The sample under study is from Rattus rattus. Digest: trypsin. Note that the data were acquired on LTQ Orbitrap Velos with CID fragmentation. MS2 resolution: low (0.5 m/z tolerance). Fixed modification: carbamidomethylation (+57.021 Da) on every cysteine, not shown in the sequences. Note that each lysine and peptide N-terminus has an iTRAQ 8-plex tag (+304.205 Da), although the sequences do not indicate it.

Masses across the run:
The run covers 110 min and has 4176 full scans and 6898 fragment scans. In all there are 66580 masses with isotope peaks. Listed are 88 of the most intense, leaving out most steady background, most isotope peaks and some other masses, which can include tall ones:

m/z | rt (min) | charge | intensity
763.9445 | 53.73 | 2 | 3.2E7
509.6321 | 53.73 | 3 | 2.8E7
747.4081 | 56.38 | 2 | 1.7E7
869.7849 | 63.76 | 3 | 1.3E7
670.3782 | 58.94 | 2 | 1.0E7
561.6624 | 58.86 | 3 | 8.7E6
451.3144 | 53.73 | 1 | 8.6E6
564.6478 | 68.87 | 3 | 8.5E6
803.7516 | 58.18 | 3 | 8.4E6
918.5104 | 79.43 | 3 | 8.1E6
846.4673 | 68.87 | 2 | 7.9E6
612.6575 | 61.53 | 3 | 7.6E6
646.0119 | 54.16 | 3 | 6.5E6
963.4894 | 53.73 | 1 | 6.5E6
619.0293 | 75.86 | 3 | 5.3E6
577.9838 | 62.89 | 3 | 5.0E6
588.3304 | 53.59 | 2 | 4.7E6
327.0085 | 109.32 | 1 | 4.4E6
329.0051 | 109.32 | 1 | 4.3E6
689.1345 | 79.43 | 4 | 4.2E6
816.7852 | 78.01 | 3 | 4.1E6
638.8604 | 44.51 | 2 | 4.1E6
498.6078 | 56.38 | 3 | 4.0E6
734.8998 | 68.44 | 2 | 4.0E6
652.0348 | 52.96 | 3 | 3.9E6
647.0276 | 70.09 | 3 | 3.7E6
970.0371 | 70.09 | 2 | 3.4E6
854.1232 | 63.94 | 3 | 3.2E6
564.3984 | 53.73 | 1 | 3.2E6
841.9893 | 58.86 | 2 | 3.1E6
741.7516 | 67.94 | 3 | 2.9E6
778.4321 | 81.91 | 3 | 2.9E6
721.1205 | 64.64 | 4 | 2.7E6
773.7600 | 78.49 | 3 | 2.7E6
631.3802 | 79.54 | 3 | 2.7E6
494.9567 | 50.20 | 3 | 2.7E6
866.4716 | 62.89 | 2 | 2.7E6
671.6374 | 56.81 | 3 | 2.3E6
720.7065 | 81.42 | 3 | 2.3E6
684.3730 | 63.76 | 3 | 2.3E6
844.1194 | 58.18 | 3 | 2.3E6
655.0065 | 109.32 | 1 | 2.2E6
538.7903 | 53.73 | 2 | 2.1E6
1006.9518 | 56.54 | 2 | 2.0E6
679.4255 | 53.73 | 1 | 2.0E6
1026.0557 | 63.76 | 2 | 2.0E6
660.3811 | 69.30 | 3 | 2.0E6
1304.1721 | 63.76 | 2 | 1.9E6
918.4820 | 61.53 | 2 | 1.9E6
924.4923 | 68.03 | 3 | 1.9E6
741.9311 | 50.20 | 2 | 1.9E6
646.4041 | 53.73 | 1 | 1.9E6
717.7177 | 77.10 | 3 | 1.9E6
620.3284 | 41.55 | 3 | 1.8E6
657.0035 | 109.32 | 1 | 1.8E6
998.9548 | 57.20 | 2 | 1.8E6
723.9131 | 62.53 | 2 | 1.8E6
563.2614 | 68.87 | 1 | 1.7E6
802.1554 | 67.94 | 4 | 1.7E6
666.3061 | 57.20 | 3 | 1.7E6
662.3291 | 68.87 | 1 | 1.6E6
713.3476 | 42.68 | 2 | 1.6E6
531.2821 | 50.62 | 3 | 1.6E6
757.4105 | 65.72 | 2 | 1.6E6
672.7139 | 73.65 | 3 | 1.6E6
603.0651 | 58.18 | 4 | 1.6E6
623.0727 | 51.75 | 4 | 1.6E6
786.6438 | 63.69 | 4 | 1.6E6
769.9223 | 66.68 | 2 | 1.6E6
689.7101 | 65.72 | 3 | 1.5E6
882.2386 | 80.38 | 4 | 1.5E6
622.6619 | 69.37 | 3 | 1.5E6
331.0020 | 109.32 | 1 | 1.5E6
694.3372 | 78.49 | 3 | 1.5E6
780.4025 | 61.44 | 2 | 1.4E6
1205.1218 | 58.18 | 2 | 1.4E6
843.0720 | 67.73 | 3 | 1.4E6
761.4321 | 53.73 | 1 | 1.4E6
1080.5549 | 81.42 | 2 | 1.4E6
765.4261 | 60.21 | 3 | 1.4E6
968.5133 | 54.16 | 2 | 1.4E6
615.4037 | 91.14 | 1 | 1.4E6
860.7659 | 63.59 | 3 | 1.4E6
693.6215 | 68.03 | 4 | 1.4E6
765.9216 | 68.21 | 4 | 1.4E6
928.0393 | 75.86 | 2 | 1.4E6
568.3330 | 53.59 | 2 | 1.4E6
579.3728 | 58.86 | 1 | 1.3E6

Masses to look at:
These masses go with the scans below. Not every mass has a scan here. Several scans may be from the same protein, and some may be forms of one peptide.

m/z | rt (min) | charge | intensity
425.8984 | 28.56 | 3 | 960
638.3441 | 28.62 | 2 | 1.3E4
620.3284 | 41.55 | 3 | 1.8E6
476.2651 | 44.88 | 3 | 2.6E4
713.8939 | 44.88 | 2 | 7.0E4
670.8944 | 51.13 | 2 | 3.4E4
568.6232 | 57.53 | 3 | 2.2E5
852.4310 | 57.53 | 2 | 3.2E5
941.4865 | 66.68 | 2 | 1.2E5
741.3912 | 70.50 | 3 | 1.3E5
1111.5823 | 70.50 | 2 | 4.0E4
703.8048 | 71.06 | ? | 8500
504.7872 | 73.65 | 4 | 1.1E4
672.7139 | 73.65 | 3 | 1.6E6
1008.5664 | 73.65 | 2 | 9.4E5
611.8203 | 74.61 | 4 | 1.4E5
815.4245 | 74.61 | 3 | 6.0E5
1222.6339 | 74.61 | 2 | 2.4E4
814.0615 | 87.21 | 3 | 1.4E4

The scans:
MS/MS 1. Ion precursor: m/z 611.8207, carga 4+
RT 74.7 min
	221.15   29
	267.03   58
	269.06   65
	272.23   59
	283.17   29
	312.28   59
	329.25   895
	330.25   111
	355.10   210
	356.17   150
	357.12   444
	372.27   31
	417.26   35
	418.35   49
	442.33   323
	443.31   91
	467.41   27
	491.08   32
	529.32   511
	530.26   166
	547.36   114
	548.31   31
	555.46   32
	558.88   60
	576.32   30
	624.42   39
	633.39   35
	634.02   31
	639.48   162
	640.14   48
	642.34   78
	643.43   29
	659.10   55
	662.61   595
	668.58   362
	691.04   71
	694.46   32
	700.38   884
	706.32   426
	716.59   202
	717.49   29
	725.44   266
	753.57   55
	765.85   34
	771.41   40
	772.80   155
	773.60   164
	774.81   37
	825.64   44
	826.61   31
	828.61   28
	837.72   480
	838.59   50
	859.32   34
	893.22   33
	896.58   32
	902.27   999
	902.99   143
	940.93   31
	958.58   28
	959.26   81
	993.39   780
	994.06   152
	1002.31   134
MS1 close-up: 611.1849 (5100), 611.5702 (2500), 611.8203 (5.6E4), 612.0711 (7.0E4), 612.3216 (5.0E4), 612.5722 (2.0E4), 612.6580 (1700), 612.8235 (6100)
Ranking:
1) LEYDAYRTDLEELSLGPR [0.99]
Protein: Arfaptin-2 (Arfip2, Q6AY65, Rattus norvegicus)
Matched peaks:
m/z 902.27: b12^2+
m/z 329.25: y3
m/z 529.32: y5
m/z 837.72: b11^2+
m/z 442.33: y4
m/z 716.59: b9^2+
m/z 530.26: y5 M+1
m/z 772.80: b10^2+
m/z 1002.31: b14^2+
m/z 547.36: b2
m/z 443.31: y4 M+1
m/z 642.34: y6
m/z 272.23: y2
m/z 418.35: b1
m/z 825.64: b4
m/z 771.41: y7
m/z 624.42: y6-H2O
m/z 896.58: b5
m/z 548.31: b2 M+1
m/z 643.43: y6 M+1
m/z 958.58: b13^2+

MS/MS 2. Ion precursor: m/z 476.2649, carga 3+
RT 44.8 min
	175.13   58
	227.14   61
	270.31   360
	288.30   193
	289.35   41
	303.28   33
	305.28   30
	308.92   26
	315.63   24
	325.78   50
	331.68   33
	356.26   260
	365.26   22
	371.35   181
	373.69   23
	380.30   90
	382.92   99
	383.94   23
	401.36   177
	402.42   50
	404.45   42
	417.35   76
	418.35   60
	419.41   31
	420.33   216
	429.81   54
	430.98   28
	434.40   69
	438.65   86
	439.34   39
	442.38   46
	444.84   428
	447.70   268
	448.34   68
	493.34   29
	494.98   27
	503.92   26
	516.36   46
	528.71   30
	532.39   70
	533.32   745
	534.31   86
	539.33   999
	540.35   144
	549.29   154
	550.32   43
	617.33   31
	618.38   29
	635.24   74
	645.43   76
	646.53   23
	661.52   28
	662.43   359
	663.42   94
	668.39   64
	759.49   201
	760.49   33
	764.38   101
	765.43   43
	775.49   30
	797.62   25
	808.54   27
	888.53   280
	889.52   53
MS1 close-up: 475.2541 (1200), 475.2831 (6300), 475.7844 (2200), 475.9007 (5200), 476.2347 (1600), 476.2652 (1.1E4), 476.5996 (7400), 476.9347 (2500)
Ranking:
1) DLPEEPAPVR [0.98]
Protein: Leucine-rich PPR motif-containing protein, mitochondrial (Lrpprc, Q5SGE0, Rattus norvegicus)
Matched peaks:
m/z 539.33: y5
m/z 533.32: b2
m/z 444.84: b5^2+
m/z 270.31: y5^2+
m/z 888.53: b5
m/z 447.70: y8^2+
m/z 420.33: b1
m/z 759.49: b4
m/z 371.35: y3
m/z 540.35: y5 M+1
m/z 380.30: b4^2+
m/z 534.31: b2 M+1
m/z 668.39: y6
m/z 175.13: y1
m/z 889.52: b5 M+1
m/z 442.38: y4
m/z 760.49: b4 M+1
m/z 493.34: b6^2+
m/z 797.62: y7

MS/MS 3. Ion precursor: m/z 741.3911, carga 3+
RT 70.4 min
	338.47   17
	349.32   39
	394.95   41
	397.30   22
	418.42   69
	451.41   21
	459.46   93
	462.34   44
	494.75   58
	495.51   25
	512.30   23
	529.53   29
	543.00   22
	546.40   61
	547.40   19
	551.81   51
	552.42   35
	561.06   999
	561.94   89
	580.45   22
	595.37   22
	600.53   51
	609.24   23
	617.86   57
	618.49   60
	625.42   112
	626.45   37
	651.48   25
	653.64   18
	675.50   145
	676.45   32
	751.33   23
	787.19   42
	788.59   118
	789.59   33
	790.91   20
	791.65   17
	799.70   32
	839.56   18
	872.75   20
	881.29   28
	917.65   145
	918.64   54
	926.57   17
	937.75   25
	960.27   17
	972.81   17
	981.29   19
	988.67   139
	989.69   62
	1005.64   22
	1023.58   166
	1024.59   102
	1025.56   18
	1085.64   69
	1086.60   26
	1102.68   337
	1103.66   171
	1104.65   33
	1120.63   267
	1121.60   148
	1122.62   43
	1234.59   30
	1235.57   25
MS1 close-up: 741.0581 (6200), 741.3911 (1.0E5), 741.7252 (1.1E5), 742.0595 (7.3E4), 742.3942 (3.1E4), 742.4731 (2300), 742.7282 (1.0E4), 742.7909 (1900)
Ranking:
1) LQELEANPPSDVYLSSR [0.99]
Protein: Lysine-specific histone demethylase (Kdm1a, A0ABK0LI04, Rattus norvegicus)
Matched peaks:
m/z 561.06: y10^2+
m/z 1102.68: b7
m/z 1120.63: y10
m/z 1103.66: b7 M+1
m/z 1023.58: y9
m/z 1121.60: y10 M+1
m/z 917.65: b5
m/z 675.50: b3
m/z 988.67: b6
m/z 788.59: b4
m/z 625.42: y5
m/z 459.46: b5^2+
m/z 418.42: b1
m/z 1085.64: b7-NH3
m/z 989.69: b6 M+1
m/z 546.40: b2
m/z 617.86: y11^2+
m/z 918.64: b5 M+1
m/z 600.53: b8^2+
m/z 462.34: y4
m/z 349.32: y3
m/z 626.45: y5 M+1
m/z 789.59: b4 M+1
m/z 676.45: b3 M+1
m/z 1234.59: y11
m/z 1086.60: b7-NH3 M+1
m/z 937.75: b14^2+
m/z 1235.57: y11 M+1
m/z 512.30: y9^2+
m/z 547.40: b2 M+1
m/z 926.57: y8

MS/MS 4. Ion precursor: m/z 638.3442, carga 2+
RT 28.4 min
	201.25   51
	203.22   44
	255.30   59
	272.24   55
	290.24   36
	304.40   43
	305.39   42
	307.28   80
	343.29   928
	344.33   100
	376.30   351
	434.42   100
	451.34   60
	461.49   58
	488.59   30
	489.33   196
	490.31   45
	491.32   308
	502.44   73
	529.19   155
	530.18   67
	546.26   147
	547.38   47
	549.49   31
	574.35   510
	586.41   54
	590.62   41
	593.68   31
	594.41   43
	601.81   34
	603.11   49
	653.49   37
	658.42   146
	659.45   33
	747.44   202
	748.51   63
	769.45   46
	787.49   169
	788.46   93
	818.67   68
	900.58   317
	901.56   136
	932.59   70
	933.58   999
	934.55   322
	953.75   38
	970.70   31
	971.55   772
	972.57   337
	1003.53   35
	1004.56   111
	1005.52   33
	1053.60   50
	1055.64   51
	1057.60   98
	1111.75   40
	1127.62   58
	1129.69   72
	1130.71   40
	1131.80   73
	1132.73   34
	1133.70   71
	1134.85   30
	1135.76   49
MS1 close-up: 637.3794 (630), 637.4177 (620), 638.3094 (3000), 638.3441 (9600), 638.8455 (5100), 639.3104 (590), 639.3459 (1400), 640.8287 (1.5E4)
Ranking:
1) ALEEADAPR [0.99]
Protein: Cadherin-related neuronal receptor 6 (Pcdha6, Q767I6, Rattus norvegicus)
Matched peaks:
m/z 933.58: b6
m/z 343.29: y3
m/z 376.30: b1
m/z 934.55: b6 M+1
m/z 900.58: y8
m/z 747.44: b4
m/z 489.33: b2
m/z 787.49: y7
m/z 529.19: y5
m/z 658.42: y6
m/z 901.56: y8 M+1
m/z 1004.56: b7
m/z 788.46: y7 M+1
m/z 530.18: y5 M+1
m/z 748.51: b4 M+1
m/z 255.30: y2-NH3
m/z 461.49: a2
m/z 272.24: y2
m/z 769.45: y7-H2O
m/z 490.31: b2 M+1
m/z 1005.52: b7 M+1
m/z 659.45: y6 M+1

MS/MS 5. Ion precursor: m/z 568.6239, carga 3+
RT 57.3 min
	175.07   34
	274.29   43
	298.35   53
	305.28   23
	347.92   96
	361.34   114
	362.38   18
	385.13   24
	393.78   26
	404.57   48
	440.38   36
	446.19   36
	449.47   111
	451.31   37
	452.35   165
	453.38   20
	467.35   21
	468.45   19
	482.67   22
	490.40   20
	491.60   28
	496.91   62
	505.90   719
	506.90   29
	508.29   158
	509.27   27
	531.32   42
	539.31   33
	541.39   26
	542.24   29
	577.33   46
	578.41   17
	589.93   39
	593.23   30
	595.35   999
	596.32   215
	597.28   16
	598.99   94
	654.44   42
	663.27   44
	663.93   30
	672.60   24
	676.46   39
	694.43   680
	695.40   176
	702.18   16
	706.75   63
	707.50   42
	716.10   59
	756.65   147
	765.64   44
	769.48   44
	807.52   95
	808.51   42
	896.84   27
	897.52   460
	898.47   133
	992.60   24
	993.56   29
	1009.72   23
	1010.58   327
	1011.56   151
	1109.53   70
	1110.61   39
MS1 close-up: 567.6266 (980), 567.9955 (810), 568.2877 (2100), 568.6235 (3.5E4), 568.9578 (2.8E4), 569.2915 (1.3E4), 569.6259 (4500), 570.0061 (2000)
Ranking:
1) FSDDQLVSM(ox)SVR [0.99]
Protein: Transcription factor MafA (Mafa, D3ZNT6, Rattus norvegicus) (or a close relative)
Matched peaks:
m/z 595.35: y5
m/z 505.90: b6^2+
m/z 694.43: y6
m/z 897.52: b5
m/z 1010.58: b6
m/z 596.32: y5 M+1
m/z 695.40: y6 M+1
m/z 452.35: b1
m/z 508.29: y4
m/z 1011.56: b6 M+1
m/z 756.65: b11-H2O^2+
m/z 898.47: b5 M+1
m/z 361.34: y3
m/z 449.47: b5^2+
m/z 347.92: y6^2+
m/z 807.52: y7
m/z 598.99: b8^2+
m/z 716.10: b10^2+
m/z 298.35: y5^2+
m/z 577.33: y5-H2O
m/z 769.48: b4
m/z 274.29: y2
m/z 808.51: y7 M+1
m/z 654.44: b3
m/z 539.31: b2
m/z 993.56: b6-NH3
m/z 509.27: y4 M+1
m/z 992.60: b6-H2O
m/z 490.40: y4-H2O
m/z 453.38: b1 M+1
m/z 362.38: y3 M+1
m/z 578.41: y5-H2O M+1

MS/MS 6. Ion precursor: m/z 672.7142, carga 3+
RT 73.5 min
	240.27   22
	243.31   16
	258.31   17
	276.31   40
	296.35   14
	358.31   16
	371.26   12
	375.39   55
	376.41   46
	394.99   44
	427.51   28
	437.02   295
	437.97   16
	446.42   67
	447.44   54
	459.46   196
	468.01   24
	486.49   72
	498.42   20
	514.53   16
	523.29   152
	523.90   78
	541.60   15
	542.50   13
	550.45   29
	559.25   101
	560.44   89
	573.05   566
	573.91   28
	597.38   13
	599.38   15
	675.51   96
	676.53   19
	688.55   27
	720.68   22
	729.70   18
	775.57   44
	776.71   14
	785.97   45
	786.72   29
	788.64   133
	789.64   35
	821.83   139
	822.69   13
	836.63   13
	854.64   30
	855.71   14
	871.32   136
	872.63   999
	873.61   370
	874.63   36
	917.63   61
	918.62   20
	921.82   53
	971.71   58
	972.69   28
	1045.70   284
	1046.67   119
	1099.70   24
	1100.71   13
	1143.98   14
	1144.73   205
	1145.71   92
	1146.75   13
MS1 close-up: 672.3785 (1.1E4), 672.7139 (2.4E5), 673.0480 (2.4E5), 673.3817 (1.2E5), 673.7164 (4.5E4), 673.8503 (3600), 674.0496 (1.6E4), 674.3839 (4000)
Ranking:
1) AALDLEQVPSELAVTR [0.99]
Protein: Leucine-rich PPR motif-containing protein, mitochondrial (Lrpprc, Q5SGE0, Rattus norvegicus)
Matched peaks:
m/z 872.63: y8
m/z 573.05: b8^2+
m/z 873.61: y8 M+1
m/z 437.02: y8^2+
m/z 1045.70: b7
m/z 1144.73: b8
m/z 459.46: b6^2+
m/z 821.83: b13^2+
m/z 871.32: b14^2+
m/z 788.64: b5
m/z 1046.67: b7 M+1
m/z 675.51: b4
m/z 1145.71: b8 M+1
m/z 486.49: y9^2+
m/z 446.42: y4
m/z 917.63: b6
m/z 971.71: y9
m/z 375.39: y3
m/z 447.44: b2
m/z 921.82: b15^2+
m/z 376.41: b1
m/z 775.57: y7
m/z 276.31: y2
m/z 789.64: b5 M+1
m/z 854.64: y8-H2O
m/z 550.45: y10^2+
m/z 972.69: y9 M+1
m/z 688.55: y6
m/z 1099.70: y10
m/z 918.62: b6 M+1
m/z 676.53: b4 M+1
m/z 776.71: y7 M+1
m/z 855.71: y8-H2O M+1
m/z 1100.71: y10 M+1

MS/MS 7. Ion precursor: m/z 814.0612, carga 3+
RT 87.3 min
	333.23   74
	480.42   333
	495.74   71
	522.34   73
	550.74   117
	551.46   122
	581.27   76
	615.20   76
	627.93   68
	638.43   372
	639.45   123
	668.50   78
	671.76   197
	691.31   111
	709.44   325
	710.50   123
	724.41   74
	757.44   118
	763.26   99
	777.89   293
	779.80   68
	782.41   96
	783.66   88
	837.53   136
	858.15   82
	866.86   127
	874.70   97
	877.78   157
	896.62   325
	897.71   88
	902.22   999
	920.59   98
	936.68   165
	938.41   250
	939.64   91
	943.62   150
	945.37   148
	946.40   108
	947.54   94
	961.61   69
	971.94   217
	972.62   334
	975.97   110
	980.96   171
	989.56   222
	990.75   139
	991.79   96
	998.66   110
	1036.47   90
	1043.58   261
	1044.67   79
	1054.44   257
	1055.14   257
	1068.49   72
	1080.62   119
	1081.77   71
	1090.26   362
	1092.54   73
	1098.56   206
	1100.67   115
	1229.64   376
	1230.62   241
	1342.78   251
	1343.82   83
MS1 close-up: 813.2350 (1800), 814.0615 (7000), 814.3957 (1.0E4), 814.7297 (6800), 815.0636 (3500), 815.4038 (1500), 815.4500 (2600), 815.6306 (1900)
Ranking:
1) YAEDIFGEICTQASAFASR [0.99]
Protein: Wiskott-Aldrich syndrome protein family member (Wasf2, Q5FWU0, Rattus norvegicus)
Matched peaks:
m/z 902.22: b13^2+
m/z 1229.64: b8
m/z 638.43: y6
m/z 1090.26: b17^2+
m/z 480.42: y4
m/z 709.44: y7
m/z 896.62: b5
m/z 1043.58: b6
m/z 1054.44: b16^2+
m/z 1342.78: b9
m/z 938.41: y9
m/z 1230.62: b8 M+1
m/z 1098.56: y10
m/z 671.76: b9^2+
m/z 980.96: b15^2+
m/z 936.68: b14-H2O^2+
m/z 945.37: b14^2+
m/z 837.53: y8
m/z 639.45: y6 M+1
m/z 710.50: y7 M+1
m/z 551.46: y5
m/z 1100.67: b7
m/z 897.71: b5 M+1
m/z 1343.82: b9 M+1
m/z 1044.67: b6 M+1
m/z 668.50: b3
m/z 333.23: y3

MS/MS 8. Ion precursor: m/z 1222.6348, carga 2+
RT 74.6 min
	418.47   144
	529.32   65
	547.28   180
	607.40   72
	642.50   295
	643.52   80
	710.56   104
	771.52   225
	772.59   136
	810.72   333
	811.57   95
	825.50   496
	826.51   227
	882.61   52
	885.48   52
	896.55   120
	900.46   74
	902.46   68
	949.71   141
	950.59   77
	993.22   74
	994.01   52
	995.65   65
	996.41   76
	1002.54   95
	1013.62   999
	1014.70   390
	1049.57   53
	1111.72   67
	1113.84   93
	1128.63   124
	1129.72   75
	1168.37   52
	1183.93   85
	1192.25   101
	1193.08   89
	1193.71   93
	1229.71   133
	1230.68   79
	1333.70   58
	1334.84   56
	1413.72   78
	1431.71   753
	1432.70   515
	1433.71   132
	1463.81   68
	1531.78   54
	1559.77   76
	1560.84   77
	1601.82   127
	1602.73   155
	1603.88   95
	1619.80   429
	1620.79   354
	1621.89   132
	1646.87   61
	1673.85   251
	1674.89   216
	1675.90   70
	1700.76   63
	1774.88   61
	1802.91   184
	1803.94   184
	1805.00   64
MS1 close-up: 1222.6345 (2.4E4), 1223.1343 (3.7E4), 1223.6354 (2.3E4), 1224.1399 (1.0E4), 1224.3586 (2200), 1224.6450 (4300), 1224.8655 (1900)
The same neutral mass as scan 1, in a different charge state and at about the same time. Shared peaks include that scan's b1, b2, b4, b5, y6 and y7.
Ranking:
1) LEYDAYRTDLEELSLGPR [0.99]
Protein: Arfaptin-2 (Arfip2, Q6AY65, Rattus norvegicus)
Matched peaks:
m/z 1013.62: y9
m/z 1431.71: b9
m/z 1432.70: b9 M+1
m/z 825.50: b4
m/z 1619.80: y14
m/z 1014.70: y9 M+1
m/z 1620.79: y14 M+1
m/z 810.72: y14^2+
m/z 642.50: y6
m/z 1673.85: b11
m/z 826.51: b4 M+1
m/z 771.52: y7
m/z 1674.89: b11 M+1
m/z 1802.91: b12
m/z 1803.94: b12 M+1
m/z 547.28: b2
m/z 418.47: b1
m/z 949.71: y16^2+ or b13-H2O^2+
m/z 772.59: y7 M+1
m/z 1229.71: y11
m/z 1601.82: y14-H2O
m/z 1128.63: y10
m/z 896.55: b5
m/z 710.56: b3
m/z 643.52: y6 M+1
m/z 1230.68: y11 M+1
m/z 1413.72: b9-H2O
m/z 1129.72: y10 M+1
m/z 900.46: y8
m/z 1111.72: y10-NH3
m/z 995.65: y9-H2O
m/z 1774.88: a12
m/z 1531.78: y13-NH3
m/z 882.61: y8-H2O

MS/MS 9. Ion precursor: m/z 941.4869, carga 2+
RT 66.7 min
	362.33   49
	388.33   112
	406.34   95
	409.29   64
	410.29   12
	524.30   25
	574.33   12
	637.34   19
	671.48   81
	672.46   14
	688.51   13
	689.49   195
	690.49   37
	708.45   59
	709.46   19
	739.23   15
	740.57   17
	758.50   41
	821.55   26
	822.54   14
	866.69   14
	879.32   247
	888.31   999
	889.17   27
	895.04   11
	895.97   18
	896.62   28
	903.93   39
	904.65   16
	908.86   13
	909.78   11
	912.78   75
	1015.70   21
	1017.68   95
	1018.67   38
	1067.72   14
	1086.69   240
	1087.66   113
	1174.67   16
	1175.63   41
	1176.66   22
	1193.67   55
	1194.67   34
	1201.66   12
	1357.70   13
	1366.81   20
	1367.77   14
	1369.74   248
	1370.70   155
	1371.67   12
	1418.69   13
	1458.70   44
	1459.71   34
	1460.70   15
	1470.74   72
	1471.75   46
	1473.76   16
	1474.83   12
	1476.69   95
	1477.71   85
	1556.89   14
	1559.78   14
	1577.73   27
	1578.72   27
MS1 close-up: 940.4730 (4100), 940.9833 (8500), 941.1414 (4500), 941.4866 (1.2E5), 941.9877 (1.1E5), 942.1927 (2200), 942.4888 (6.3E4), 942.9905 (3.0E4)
Ranking:
1) TPADCP(ox)VIAIDSFR [0.75]
Protein: Endoplasmic reticulum resident protein 44 (Erp44, A6KJF6, Rattus norvegicus), if the peptide is right
Matched peaks:
m/z 689.49: b4
m/z 1476.69: y13
m/z 406.34: b1
m/z 1477.71: y13 M+1
m/z 671.48: b4-H2O
m/z 409.29: y3
m/z 708.45: y6
m/z 1193.67: y10
m/z 1458.70: y13-H2O
m/z 1175.63: y10-H2O
m/z 1194.67: y10 M+1
m/z 524.30: y4
m/z 1015.70: y9-H2O
m/z 709.46: y6 M+1
m/z 1174.67: b8
m/z 672.46: b4-H2O M+1
m/z 410.29: y3 M+1

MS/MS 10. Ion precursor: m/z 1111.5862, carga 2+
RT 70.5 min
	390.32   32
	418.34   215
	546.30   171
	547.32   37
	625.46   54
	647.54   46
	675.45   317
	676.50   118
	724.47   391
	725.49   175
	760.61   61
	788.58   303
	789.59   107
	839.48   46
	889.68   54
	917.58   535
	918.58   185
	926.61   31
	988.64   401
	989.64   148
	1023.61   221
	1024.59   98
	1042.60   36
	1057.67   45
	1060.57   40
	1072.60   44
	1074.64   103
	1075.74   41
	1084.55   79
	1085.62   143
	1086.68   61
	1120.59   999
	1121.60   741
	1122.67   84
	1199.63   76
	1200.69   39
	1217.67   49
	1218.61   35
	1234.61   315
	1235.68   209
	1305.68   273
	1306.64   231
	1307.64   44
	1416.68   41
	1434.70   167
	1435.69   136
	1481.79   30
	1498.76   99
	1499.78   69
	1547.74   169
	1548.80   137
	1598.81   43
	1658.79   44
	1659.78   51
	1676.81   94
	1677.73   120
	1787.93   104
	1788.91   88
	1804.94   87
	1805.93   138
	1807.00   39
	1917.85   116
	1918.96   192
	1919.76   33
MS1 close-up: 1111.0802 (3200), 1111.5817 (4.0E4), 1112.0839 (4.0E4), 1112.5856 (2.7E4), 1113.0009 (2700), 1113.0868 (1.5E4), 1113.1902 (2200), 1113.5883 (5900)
The same neutral mass as scan 3, at another charge and at about the same time. Shared peaks include that scan's b4, b5, b6, y5, y8, y9, y10 and y11.
Ranking:
1) LQELEANPPSDVYLSSR [0.99]
Protein: Lysine-specific histone demethylase (Kdm1a, A0ABK0LI04, Rattus norvegicus)
Matched peaks:
m/z 1120.59: y10
m/z 1121.60: y10 M+1
m/z 917.58: b5
m/z 988.64: b6
m/z 724.47: y6
m/z 675.45: b3
m/z 1234.61: y11
m/z 788.58: b4
m/z 1305.68: y12
m/z 1306.64: y12 M+1
m/z 1023.61: y9
m/z 418.34: b1
m/z 1235.68: y11 M+1
m/z 918.58: b5 M+1
m/z 725.49: y6 M+1
m/z 546.30: b2
m/z 1547.74: y14
m/z 1434.70: y13
m/z 989.64: b6 M+1
m/z 1085.62: b7-NH3
m/z 1548.80: y14 M+1
m/z 1435.69: y13 M+1
m/z 1677.73: y15 M+1
m/z 676.50: b3 M+1
m/z 789.59: b4 M+1
m/z 1787.93: y16-NH3
m/z 1074.64: a7
m/z 1498.76: b11
m/z 1024.59: y9 M+1
m/z 1676.81: y15
m/z 1788.91: y16-NH3 M+1
m/z 1804.94: y16
m/z 1084.55: b7-H2O
m/z 1199.63: b8
m/z 1499.78: b11 M+1
m/z 1086.68: b7-NH3 M+1
m/z 760.61: a4
m/z 625.46: y5
m/z 889.68: a5
m/z 1659.78: y15-NH3
m/z 1217.67: y11-NH3
m/z 647.54: a3
m/z 839.48: y7
m/z 1658.79: y15-H2O
m/z 1416.68: y13-H2O
m/z 1200.69: b8 M+1
m/z 547.32: b2 M+1
m/z 1218.61: y11-NH3 M+1
m/z 390.32: a1
m/z 926.61: y8
m/z 1481.79: b11-NH3

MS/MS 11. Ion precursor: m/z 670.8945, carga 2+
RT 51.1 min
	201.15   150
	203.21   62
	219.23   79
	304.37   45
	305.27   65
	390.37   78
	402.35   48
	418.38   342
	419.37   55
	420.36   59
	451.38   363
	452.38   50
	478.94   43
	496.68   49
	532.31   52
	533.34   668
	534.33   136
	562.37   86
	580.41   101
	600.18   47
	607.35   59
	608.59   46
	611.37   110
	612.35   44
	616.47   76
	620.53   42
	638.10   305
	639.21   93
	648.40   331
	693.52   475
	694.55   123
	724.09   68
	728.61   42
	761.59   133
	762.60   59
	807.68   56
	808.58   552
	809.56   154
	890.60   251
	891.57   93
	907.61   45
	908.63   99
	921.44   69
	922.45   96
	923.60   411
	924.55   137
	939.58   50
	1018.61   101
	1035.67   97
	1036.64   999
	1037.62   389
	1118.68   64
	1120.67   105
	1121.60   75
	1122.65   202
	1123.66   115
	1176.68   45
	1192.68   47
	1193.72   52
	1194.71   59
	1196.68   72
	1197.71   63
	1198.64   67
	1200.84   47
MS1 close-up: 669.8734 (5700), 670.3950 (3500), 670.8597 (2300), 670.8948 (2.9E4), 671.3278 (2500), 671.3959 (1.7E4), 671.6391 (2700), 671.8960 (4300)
Ranking:
1) GGGGGGSRK [0.55]
Protein: Adenylate cyclase type 8 (Adcy8, P40146, Rattus norvegicus), if the peptide is right
Matched peaks:
m/z 533.34: b4
m/z 808.58: y5
m/z 451.38: y1
m/z 890.60: b8
m/z 809.56: y5 M+1
m/z 534.33: b4 M+1
m/z 694.55: y3
m/z 922.45: y7
m/z 891.57: b8 M+1
m/z 562.37: a5
m/z 607.35: y2
m/z 452.38: y1 M+1

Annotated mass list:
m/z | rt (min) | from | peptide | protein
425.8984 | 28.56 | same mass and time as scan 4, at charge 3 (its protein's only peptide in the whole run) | ALEEADAPR | Pcdha6 (rests on one peptide)
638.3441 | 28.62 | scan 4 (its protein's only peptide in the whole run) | ALEEADAPR | Pcdha6 (rests on one peptide)
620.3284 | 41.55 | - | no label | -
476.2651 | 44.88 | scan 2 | DLPEEPAPVR | Lrpprc
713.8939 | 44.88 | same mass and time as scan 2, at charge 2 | DLPEEPAPVR | Lrpprc
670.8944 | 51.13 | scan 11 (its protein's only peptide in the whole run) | GGGGGGSRK (uncertain) | Adcy8, if the peptide is right (rests on one peptide)
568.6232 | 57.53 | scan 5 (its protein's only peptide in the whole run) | FSDDQLVSM(ox)SVR | Mafa (or a close relative) (rests on one peptide)
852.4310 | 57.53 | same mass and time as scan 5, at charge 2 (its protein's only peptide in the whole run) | FSDDQLVSM(ox)SVR | Mafa (or a close relative) (rests on one peptide)
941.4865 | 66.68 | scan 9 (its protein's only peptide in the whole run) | TPADCP(ox)VIAIDSFR (uncertain) | Erp44, if the peptide is right (rests on one peptide)
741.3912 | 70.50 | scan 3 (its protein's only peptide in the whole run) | LQELEANPPSDVYLSSR | Kdm1a (rests on one peptide)
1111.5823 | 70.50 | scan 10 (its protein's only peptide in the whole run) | LQELEANPPSDVYLSSR | Kdm1a (rests on one peptide)
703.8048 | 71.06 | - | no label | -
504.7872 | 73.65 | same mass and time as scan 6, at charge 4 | AALDLEQVPSELAVTR | Lrpprc
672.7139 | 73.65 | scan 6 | AALDLEQVPSELAVTR | Lrpprc
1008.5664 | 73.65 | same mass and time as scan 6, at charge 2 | AALDLEQVPSELAVTR | Lrpprc
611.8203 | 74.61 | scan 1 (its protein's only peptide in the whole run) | LEYDAYRTDLEELSLGPR | Arfip2 (rests on one peptide)
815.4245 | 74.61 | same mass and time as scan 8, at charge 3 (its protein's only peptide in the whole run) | LEYDAYRTDLEELSLGPR | Arfip2 (rests on one peptide)
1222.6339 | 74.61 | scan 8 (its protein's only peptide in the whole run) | LEYDAYRTDLEELSLGPR | Arfip2 (rests on one peptide)
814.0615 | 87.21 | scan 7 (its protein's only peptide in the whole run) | YAEDIFGEICTQASAFASR | Wasf2 (rests on one peptide)

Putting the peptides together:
- Scans 2 and 6: 2 peptides of Leucine-rich PPR motif-containing protein, mitochondrial (Lrpprc, Q5SGE0, Rattus norvegicus). These scans cover residues 67-76 and 1128-1143 of its 1392 residues.